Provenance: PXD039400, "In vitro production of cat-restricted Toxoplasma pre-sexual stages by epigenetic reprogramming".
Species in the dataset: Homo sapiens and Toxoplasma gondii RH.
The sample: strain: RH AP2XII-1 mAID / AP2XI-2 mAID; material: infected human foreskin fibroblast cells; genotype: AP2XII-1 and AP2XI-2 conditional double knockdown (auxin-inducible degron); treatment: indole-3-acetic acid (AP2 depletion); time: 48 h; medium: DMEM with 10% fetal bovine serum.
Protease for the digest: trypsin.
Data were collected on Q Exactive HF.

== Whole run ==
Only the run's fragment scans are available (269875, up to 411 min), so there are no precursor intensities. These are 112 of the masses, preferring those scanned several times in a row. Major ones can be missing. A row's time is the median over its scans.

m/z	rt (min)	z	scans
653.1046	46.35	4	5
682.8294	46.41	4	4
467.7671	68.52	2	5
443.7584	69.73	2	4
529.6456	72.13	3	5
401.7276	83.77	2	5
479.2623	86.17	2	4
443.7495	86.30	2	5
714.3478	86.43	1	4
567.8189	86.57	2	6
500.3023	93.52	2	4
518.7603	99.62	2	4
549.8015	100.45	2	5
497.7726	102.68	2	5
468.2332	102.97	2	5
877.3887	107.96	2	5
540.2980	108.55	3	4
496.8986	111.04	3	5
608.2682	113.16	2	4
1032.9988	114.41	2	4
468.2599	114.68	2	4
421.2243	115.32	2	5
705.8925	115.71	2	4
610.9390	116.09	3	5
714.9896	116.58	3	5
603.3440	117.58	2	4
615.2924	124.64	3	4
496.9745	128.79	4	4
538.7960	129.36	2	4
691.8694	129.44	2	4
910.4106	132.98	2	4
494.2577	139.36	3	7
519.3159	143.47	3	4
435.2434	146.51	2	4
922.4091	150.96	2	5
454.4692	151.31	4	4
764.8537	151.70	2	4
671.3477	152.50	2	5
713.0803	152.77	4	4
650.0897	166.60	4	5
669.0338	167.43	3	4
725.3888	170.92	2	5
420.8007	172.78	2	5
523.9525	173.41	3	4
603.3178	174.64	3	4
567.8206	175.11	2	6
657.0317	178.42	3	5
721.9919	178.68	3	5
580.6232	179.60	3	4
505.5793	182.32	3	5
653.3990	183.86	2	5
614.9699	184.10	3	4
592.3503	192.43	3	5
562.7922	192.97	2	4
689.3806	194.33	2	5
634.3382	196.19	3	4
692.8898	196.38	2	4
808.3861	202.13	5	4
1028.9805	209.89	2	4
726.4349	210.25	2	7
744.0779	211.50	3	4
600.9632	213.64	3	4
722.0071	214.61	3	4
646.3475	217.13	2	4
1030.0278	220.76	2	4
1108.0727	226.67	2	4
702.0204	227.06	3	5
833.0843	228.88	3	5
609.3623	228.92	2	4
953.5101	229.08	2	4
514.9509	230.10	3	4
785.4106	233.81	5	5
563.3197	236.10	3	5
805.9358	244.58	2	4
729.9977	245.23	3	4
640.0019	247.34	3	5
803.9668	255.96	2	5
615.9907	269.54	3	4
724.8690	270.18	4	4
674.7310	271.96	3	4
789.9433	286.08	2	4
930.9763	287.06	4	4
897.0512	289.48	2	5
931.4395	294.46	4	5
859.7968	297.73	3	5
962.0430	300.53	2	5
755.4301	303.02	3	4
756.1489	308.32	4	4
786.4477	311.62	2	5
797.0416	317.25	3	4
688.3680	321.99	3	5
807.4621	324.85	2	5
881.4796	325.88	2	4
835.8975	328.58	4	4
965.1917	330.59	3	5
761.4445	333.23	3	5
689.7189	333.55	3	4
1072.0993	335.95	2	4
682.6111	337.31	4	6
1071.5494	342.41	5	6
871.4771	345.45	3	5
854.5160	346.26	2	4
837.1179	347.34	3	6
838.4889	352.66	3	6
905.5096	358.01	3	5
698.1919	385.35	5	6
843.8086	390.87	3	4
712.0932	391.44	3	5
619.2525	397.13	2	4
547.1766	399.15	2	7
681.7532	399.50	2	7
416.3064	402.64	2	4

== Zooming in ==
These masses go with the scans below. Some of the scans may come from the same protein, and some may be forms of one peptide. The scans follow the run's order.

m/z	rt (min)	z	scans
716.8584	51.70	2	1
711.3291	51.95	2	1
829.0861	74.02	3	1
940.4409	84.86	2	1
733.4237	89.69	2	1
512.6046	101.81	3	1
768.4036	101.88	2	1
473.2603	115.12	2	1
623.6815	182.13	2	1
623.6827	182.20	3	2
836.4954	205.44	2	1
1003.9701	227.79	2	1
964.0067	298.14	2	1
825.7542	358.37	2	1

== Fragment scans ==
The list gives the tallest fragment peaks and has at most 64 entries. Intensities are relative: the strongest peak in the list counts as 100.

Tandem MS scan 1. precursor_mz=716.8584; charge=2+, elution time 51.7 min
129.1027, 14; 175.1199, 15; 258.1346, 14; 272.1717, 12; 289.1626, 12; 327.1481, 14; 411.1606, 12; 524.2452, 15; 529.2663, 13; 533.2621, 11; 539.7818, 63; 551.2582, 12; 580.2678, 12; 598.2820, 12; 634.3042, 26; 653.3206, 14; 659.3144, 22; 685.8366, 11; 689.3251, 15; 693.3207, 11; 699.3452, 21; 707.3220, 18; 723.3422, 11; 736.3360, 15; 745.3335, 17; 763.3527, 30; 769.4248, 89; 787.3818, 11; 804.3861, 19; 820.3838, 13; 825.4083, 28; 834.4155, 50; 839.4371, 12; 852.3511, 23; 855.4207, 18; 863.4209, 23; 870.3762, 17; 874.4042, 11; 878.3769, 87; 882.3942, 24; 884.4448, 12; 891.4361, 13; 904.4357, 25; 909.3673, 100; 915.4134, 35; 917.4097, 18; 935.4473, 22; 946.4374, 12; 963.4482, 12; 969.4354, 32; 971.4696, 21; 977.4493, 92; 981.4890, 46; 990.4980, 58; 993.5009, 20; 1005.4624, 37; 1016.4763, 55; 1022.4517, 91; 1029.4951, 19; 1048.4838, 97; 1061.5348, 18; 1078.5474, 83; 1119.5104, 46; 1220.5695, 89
Peptide: LVTAAVDETEQEK - probable, 90%
Fragment ions: 129.1027 (y1-H2O); 533.2621 (y4); 551.2582 (y10-H2O^2+); 634.3042 (y5); 745.3335 (y6-H2O); 763.3527 (y6); 878.3769 (y7); 977.4493 (y8); 1029.4951 (b10); 1048.4838 (y9); 1119.5104 (y10); 1220.5695 (y11)

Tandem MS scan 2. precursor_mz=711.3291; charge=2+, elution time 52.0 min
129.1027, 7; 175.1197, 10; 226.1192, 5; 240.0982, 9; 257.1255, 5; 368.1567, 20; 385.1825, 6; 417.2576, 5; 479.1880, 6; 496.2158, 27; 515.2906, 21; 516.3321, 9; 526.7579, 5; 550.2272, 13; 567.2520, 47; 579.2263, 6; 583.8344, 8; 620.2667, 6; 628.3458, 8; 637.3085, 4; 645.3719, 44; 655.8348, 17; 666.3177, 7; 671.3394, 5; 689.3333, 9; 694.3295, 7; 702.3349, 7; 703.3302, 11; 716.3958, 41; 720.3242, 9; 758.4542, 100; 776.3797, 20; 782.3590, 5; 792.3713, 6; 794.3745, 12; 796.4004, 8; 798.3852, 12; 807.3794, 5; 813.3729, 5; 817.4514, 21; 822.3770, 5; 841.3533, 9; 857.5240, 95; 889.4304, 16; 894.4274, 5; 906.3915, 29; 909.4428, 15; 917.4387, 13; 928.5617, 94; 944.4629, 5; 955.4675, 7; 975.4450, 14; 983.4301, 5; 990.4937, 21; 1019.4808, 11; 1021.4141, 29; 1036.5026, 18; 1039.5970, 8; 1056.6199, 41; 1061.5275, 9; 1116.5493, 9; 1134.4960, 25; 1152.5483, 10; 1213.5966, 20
Peptide: TSVLDGEADETER - probable, 90%
Fragment ions: 175.1197 (y1); 702.3349 (b7); 720.3242 (y6); 906.3915 (y8); 1021.4141 (y9); 1134.4960 (y10)

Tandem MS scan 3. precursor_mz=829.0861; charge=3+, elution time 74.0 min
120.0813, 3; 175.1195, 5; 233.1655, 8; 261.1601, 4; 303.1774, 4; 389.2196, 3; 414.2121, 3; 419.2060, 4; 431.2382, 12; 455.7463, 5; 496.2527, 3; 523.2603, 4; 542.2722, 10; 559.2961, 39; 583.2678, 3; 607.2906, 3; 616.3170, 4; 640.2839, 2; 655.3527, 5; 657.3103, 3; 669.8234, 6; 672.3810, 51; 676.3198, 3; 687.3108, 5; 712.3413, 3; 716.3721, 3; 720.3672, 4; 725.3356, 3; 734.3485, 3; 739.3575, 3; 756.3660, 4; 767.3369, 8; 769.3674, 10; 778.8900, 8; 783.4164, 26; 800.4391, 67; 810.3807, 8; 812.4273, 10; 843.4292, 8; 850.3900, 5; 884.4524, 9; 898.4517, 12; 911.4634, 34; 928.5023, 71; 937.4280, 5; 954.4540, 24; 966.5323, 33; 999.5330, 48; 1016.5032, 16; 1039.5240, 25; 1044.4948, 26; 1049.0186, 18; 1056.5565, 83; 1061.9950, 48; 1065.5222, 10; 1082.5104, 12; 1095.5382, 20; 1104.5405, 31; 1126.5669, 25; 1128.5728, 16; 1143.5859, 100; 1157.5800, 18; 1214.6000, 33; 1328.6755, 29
Peptide: LFQSVAHTC(+57.02)LGQSGAQQLQQQR - confident, 99%
Fragment ions: 120.0813 (immonium F); 175.1195 (y1); 233.1655 (a2); 261.1601 (b2); 303.1774 (y2); 389.2196 (b3); 414.2121 (y3-NH3); 431.2382 (y3); 542.2722 (y4-NH3); 559.2961 (y4); 655.3527 (y5-NH3); 672.3810 (y5); 783.4164 (b7); 800.4391 (y6); 911.4634 (y7-NH3); 928.5023 (y7); 999.5330 (y8); 1016.5032 (a9); 1039.5240 (y9-NH3); 1044.4948 (b9); 1049.0186 (y19^2+); 1056.5565 (y9); 1104.5405 (y20-NH3^2+); 1126.5669 (y10-NH3); 1143.5859 (y10); 1157.5800 (b10); 1214.6000 (b11); 1328.6755 (y12)

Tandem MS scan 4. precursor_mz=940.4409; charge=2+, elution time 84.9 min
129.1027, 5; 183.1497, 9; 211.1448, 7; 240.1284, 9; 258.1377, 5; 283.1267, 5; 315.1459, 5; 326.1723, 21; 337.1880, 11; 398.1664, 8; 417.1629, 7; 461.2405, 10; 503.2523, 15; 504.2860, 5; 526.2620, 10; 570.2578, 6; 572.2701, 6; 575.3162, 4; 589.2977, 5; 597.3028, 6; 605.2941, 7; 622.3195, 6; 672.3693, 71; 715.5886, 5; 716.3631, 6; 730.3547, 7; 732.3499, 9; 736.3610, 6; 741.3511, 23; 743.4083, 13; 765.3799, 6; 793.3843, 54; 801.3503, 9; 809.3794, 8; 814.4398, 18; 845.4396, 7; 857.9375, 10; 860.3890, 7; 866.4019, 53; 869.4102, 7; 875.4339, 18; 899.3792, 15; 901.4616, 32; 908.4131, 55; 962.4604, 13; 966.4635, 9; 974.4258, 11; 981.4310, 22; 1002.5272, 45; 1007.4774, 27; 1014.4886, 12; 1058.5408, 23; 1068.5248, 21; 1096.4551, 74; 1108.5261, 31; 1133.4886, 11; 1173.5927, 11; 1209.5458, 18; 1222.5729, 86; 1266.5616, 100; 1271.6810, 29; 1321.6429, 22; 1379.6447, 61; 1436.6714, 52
Peptide: AC(+57.02)PIDVNTVDGFQGQEK at M+2 - confident, 99%
Fragment ions: 129.1027 (y1-H2O); 326.1723 (internal PID); 461.2405 (y4); 572.2701 (y5-NH3); 589.2977 (y5); 736.3610 (y6); 793.3843 (y7); 908.4131 (y8); 1007.4774 (y9); 1108.5261 (y10); 1222.5729 (y11); 1321.6429 (y12); 1436.6714 (y13)

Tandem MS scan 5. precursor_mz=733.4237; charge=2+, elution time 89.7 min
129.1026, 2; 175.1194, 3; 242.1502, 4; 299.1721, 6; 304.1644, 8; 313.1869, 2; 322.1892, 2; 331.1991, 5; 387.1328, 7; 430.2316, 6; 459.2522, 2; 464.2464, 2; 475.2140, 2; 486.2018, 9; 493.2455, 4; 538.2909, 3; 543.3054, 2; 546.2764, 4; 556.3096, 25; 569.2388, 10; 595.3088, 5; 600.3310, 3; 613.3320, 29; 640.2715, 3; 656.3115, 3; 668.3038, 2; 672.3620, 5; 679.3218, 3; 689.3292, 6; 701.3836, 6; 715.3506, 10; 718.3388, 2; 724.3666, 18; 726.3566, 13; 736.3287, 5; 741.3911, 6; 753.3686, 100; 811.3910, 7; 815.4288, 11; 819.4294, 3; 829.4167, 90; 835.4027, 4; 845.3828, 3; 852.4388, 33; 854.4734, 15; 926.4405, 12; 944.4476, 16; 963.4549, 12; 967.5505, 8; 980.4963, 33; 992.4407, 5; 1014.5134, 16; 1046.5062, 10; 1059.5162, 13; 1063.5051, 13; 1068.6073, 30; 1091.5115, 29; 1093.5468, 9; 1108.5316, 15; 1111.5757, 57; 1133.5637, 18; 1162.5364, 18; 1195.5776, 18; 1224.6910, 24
Peptide: IQGVTLIQGPPGTGK - confident, 99%
Fragment ions: 129.1026 (y1-H2O); 242.1502 (b2); 299.1721 (b3); 459.2522 (y5); 556.3096 (y6); 613.3320 (y7); 724.3666 (y8-NH3); 741.3911 (y8); 854.4734 (y9); 967.5505 (y10); 1068.6073 (y11); 1224.6910 (y13)
Another precursor seems to contribute: GTLSQQVPYFNGR, charge 2, m/z 733.88; its peaks: 175.1194 (y1); 656.3115 (y5); 753.3686 (y6); 852.4388 (y7); 980.4963 (y8)

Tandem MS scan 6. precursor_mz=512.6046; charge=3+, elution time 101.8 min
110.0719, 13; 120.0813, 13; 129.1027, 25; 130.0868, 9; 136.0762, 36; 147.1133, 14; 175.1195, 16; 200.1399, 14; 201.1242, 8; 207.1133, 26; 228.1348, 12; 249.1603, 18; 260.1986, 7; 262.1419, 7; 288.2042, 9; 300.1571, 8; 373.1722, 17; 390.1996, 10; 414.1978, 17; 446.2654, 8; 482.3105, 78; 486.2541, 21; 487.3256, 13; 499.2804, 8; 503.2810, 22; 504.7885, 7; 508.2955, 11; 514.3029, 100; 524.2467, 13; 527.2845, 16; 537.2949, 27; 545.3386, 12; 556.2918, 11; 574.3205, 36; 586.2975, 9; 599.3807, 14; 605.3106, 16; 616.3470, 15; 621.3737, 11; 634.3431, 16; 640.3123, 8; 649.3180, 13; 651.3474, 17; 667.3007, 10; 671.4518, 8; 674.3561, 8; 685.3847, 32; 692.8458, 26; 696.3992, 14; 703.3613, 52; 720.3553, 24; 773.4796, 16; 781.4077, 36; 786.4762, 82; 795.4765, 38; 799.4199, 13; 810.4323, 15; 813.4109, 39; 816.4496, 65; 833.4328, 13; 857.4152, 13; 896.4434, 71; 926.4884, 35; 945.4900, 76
Peptide: AYIDKEIEALQDK - confident, 99%
Fragment ions: 129.1027 (y1-H2O); 130.0868 (y1-NH3); 136.0762 (immonium Y); 147.1133 (y1); 207.1133 (a2); 262.1419 (y2); 373.1722 (y3-NH3); 390.1996 (y3); 486.2541 (y4-NH3); 503.2810 (y4); 537.2949 (y9^2+); 574.3205 (y5); 586.2975 (y10-NH3^2+); 651.3474 (y11^2+); 703.3613 (y6); 720.3553 (b6); 799.4199 (y7-NH3); 816.4496 (y7); 833.4328 (b7); 945.4900 (y8)

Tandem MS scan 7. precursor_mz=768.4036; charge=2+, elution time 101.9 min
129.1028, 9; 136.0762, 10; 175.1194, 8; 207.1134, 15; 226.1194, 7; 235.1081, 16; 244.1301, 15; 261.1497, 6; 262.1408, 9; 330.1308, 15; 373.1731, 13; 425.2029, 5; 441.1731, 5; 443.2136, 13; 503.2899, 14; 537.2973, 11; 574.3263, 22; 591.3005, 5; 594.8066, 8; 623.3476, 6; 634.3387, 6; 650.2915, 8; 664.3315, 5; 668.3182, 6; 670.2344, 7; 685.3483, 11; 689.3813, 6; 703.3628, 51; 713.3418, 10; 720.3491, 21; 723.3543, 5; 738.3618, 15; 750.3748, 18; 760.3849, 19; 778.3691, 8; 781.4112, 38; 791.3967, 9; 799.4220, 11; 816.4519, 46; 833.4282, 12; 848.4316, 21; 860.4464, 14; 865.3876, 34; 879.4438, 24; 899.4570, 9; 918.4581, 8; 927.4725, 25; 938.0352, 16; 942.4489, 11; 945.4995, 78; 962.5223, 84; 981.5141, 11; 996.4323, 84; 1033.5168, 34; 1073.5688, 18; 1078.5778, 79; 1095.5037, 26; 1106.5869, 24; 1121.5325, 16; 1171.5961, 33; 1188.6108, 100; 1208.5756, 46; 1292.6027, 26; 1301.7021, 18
The same neutral mass as scan 6, in a different charge state and at about the same time. Recurring here: that scan's b7, y2, y4, y5, y6, y7, y8 and y9^2+.
Peptide: AYIDKEIEALQDK - confident, 99%
Fragment ions: 129.1028 (y1-H2O); 136.0762 (immonium Y); 207.1134 (a2); 235.1081 (b2); 244.1301 (y2-H2O); 262.1408 (y2); 373.1731 (y3-NH3); 443.2136 (internal EIEA); 503.2899 (y4); 537.2973 (y9^2+); 574.3263 (y5); 594.8066 (y10^2+); 685.3483 (y6-H2O); 703.3628 (y6); 720.3491 (b6); 799.4220 (y7-NH3); 816.4519 (y7); 833.4282 (b7); 927.4725 (y8-H2O); 945.4995 (y8); 1033.5168 (b9); 1073.5688 (y9); 1171.5961 (y10-NH3); 1188.6108 (y10); 1301.7021 (y11)

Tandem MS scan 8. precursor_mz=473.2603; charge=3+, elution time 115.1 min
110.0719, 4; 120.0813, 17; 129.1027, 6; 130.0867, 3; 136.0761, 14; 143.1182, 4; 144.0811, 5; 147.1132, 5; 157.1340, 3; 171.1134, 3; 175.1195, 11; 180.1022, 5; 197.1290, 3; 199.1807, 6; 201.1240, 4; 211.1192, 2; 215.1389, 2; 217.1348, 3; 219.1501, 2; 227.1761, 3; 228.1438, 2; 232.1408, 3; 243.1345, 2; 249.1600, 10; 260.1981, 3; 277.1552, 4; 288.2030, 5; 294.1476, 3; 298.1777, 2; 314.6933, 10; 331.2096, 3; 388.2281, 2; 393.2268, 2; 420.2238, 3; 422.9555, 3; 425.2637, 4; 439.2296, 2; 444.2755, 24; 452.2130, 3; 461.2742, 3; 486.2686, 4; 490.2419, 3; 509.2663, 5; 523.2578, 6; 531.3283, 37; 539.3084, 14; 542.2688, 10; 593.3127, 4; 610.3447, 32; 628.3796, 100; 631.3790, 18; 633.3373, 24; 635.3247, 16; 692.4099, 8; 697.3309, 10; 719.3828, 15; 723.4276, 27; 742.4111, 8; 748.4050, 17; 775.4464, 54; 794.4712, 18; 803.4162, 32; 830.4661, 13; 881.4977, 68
Peptide: YLLM(+15.99)SALANHLR - confident, 99%
Fragment ions: 110.0719 (immonium H); 136.0761 (immonium Y); 175.1195 (y1); 249.1600 (a2); 277.1552 (b2); 288.2030 (y2); 425.2637 (y3); 539.3084 (y4); 593.3127 (y5-NH3); 610.3447 (y5); 723.4276 (y6); 794.4712 (y7); 881.4977 (y8)

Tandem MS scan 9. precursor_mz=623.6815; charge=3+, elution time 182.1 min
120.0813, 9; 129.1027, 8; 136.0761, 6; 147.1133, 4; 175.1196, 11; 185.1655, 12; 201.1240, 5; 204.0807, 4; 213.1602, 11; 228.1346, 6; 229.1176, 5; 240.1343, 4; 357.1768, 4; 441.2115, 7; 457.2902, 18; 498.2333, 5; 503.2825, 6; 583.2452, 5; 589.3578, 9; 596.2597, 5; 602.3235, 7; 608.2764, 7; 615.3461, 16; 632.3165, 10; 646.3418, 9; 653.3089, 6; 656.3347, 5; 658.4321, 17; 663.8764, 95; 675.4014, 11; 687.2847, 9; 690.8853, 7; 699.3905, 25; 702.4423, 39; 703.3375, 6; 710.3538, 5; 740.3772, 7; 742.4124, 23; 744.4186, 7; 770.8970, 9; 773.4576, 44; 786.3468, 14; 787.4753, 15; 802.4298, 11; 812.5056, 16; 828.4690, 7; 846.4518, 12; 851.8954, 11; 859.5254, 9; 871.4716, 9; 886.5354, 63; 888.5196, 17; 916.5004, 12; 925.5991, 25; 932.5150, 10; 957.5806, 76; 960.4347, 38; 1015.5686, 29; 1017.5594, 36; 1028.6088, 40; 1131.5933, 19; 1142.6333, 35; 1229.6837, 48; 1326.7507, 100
Peptide: VLVC(+57.02)APSNAAIDEILKR - confident, 99%
Fragment ions: 175.1196 (y1); 185.1655 (a2); 201.1240 (internal ID-CO); 213.1602 (b2); 229.1176 (internal ID); 441.2115 (internal PSNAA); 615.3461 (y11^2+); 658.4321 (y5); 663.8764 (y12^2+); 690.8853 (y13-NH3^2+); 699.3905 (y13^2+); 770.8970 (y14-NH3^2+); 773.4576 (y6); 886.5354 (y7); 957.5806 (y8); 1028.6088 (y9); 1142.6333 (y10); 1229.6837 (y11); 1326.7507 (y12)

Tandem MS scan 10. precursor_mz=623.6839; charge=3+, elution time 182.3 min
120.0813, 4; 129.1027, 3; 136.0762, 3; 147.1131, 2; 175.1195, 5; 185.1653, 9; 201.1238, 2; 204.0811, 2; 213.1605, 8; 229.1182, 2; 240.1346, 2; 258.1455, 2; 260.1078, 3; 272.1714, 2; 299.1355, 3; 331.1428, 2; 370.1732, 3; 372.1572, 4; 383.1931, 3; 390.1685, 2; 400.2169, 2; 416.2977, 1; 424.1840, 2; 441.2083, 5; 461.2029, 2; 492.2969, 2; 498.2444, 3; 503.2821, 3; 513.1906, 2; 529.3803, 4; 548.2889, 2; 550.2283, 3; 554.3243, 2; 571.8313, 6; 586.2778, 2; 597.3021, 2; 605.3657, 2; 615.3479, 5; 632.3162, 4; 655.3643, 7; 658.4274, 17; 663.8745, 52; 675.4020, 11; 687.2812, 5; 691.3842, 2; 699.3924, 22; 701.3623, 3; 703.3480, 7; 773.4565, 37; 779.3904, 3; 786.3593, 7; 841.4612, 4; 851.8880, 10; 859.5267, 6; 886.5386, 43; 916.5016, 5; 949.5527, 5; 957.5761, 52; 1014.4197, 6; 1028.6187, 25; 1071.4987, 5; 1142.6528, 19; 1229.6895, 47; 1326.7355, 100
The same precursor as scan 9 and at about the same time. Recurring here: scan 9's y8, y9, y10, y11, y11^2+, y12, y12^2+ and y13^2+.
Peptide: VLVC(+57.02)APSNAAIDEILKR - confident, 99%
Fragment ions: 175.1195 (y1); 185.1653 (a2); 201.1238 (internal ID-CO); 213.1605 (b2); 229.1182 (internal ID); 260.1078 (internal VC(+57.02)); 299.1355 (internal PSN); 331.1428 (internal VC(+57.02)A); 370.1732 (internal APSN); 416.2977 (y3); 441.2083 (internal PSNAA); 529.3803 (y4); 571.8313 (y10^2+); 615.3479 (y11^2+); 655.3643 (y12-NH3^2+); 658.4274 (y5); 663.8745 (y12^2+); 699.3924 (y13^2+); 773.4565 (y6); 886.5386 (y7); 957.5761 (y8); 1028.6187 (y9); 1142.6528 (y10); 1229.6895 (y11); 1326.7355 (y12)

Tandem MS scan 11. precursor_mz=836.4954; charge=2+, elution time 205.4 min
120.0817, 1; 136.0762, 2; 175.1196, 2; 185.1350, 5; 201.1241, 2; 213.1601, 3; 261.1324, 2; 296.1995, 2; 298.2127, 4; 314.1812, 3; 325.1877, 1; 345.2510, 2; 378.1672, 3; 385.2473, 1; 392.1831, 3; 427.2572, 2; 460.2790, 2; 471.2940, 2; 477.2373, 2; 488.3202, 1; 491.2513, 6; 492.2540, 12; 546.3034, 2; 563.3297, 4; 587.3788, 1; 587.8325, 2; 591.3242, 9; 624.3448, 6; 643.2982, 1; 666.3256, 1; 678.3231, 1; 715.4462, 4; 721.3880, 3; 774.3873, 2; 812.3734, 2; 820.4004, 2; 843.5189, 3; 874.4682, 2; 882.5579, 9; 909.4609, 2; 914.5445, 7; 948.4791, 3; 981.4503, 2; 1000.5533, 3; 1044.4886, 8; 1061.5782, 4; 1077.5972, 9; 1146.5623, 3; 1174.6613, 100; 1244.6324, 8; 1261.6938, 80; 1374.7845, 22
Peptide: LAIISPYAQQVSLLR - confident, 99%
Fragment ions: 136.0762 (immonium Y); 175.1196 (y1); 201.1241 (internal IS); 298.2127 (b3); 385.2473 (internal AIIS); 471.2940 (y4-NH3); 488.3202 (y4); 587.8325 (y10^2+); 715.4462 (y6); 914.5445 (y8); 1077.5972 (y9); 1174.6613 (y10); 1261.6938 (y11); 1374.7845 (y12)

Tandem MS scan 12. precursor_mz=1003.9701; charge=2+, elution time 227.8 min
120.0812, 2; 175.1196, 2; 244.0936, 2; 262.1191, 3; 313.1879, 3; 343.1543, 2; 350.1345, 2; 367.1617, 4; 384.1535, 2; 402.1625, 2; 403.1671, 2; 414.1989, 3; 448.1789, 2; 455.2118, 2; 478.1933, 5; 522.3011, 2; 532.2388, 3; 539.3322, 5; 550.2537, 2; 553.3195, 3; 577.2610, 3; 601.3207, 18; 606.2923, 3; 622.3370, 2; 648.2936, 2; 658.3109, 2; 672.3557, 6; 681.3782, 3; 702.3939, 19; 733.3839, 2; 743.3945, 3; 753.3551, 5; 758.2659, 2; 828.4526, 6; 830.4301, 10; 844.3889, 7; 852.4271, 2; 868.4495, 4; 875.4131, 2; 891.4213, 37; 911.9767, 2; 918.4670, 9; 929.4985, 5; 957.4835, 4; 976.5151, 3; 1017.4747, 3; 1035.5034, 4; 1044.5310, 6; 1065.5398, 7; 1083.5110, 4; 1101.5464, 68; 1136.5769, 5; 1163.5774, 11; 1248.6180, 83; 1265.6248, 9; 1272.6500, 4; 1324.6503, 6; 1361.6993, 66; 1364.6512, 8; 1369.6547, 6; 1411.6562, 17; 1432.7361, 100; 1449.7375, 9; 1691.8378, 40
Peptide: FNFWSC(+57.02)SFVSAAPEVEK at M+2 - likely, 80%
Fragment ions: 120.0812 (immonium F); 262.1191 (b2); 577.2610 (b4-H2O); 601.3207 (y5); 672.3557 (y6); 743.3945 (y7); 830.4301 (y8); 929.4985 (y9); 1163.5774 (y11)

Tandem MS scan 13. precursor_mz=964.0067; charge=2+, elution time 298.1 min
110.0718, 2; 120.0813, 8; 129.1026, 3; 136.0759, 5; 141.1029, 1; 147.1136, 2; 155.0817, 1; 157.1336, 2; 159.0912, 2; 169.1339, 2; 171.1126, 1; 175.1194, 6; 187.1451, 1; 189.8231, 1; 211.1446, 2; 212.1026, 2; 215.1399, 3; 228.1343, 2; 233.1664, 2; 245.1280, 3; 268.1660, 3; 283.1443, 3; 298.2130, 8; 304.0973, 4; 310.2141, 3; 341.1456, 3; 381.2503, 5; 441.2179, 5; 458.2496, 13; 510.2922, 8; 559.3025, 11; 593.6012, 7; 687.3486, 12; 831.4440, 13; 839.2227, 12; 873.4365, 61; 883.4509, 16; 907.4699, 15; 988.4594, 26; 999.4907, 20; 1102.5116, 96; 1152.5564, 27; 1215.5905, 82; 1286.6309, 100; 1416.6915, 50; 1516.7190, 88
Peptide: ILALTEALNDWQTPWR - confident, 99%
Fragment ions: 159.0912 (immonium W); 175.1194 (y1); 187.1451 (internal LT-CO); 215.1399 (internal LT); 228.1343 (internal LN); 298.2130 (b3); 441.2179 (y3-NH3); 458.2496 (y3); 559.3025 (y4); 687.3486 (y5); 873.4365 (y6); 907.4699 (y15^2+); 988.4594 (y7); 1102.5116 (y8); 1215.5905 (y9); 1286.6309 (y10); 1516.7190 (y12)

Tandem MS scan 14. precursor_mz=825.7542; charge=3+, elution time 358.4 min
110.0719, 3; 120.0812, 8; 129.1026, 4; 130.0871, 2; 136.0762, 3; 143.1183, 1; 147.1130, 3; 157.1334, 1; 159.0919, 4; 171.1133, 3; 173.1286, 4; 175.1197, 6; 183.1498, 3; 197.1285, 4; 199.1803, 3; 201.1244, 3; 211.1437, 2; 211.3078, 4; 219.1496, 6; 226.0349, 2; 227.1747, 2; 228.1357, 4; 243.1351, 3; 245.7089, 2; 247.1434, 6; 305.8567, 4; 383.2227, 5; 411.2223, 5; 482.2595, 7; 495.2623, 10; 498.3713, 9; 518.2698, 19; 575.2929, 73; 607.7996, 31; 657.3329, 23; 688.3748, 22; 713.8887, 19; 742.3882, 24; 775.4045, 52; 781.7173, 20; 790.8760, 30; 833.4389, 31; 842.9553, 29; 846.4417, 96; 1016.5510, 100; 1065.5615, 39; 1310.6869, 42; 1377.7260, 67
Peptide: VGASDGPALIM(+15.99)DAMLGIASLGGASGAR at M+1 - possible, 55%; alternatively VGASDGPALIMDAM(+15.99)LGIASLGGASGAR at M+1 - unlikely, 35%
Fragment ions for the leading candidate: 129.1026 (a2); 143.1183 (internal LG-CO); 171.1133 (internal LG); 173.1286 (internal SL-CO); 175.1197 (y1); 199.1803 (internal LI-CO); 201.1244 (internal SL); 227.1747 (internal LI); 228.1357 (b3); 518.2698 (y6); 575.2929 (y7); 657.3329 (internal PALIM(+15.99)D); 688.3748 (y8); 775.4045 (y9); 846.4417 (y10); 1016.5510 (y12)

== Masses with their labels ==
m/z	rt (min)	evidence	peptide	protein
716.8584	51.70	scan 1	LVTAAVDETEQEK	RNA-directed RNA polymerase (V4ZBD1)
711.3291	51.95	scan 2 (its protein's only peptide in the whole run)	TSVLDGEADETER	Uncharacterized protein (B9QHY1) (rests on one peptide)
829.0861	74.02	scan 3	LFQSVAHTC(+57.02)LGQSGAQQLQQQR	CCR4-Not complex component, Not1 domain-containing protein, conserved (A0A0F7V4D2)
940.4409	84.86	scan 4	AC(+57.02)PIDVNTVDGFQGQEK at M+2	RNA-directed RNA polymerase (V4ZBD1)
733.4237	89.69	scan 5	IQGVTLIQGPPGTGK	RNA-directed RNA polymerase (V4ZBD1)
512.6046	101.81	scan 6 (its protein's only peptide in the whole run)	AYIDKEIEALQDK	SULF1 (rests on one peptide)
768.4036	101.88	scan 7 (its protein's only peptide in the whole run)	AYIDKEIEALQDK	SULF1 (rests on one peptide)
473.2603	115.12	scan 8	YLLM(+15.99)SALANHLR	CCR4-Not complex component, Not1 domain-containing protein, conserved (A0A0F7V4D2)
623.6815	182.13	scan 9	VLVC(+57.02)APSNAAIDEILKR	RNA-directed RNA polymerase (V4ZBD1)
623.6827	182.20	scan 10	VLVC(+57.02)APSNAAIDEILKR	RNA-directed RNA polymerase (V4ZBD1)
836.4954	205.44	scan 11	LAIISPYAQQVSLLR	RNA-directed RNA polymerase (V4ZBD1)
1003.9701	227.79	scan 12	FNFWSC(+57.02)SFVSAAPEVEK at M+2 (uncertain)	CCR4-Not complex component, Not1 domain-containing protein, conserved (A0A0F7V4D2), if the peptide is right
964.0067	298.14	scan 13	ILALTEALNDWQTPWR	RNA-directed RNA polymerase (V4ZBD1)
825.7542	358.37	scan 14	VGASDGPALIM(+15.99)DAMLGIASLGGASGAR at M+1 (site uncertain)	CCR4-Not complex component, Not1 domain-containing protein, conserved (A0A0F7V4D2)

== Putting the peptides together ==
- Scans 1, 4, 5, 9, 10, 11 and 13: 6 peptides of RNA-directed RNA polymerase (BN1205_010020, V4ZBD1, Toxoplasma gondii). These scans cover residues 491-506, 636-650, 702-714, 791-807, 1062-1076 and 1090-1106 of its 1252 residues.
- Scans 3, 8 and 14: 3 peptides of CCR4-Not complex component, Not1 domain-containing protein, conserved (BN1205_084550, A0A0F7V4D2, Toxoplasma gondii). These scans cover residues 2421-2447, 2470-2481 and 2558-2579 of its 2581 residues. Scan 12 may belong here too.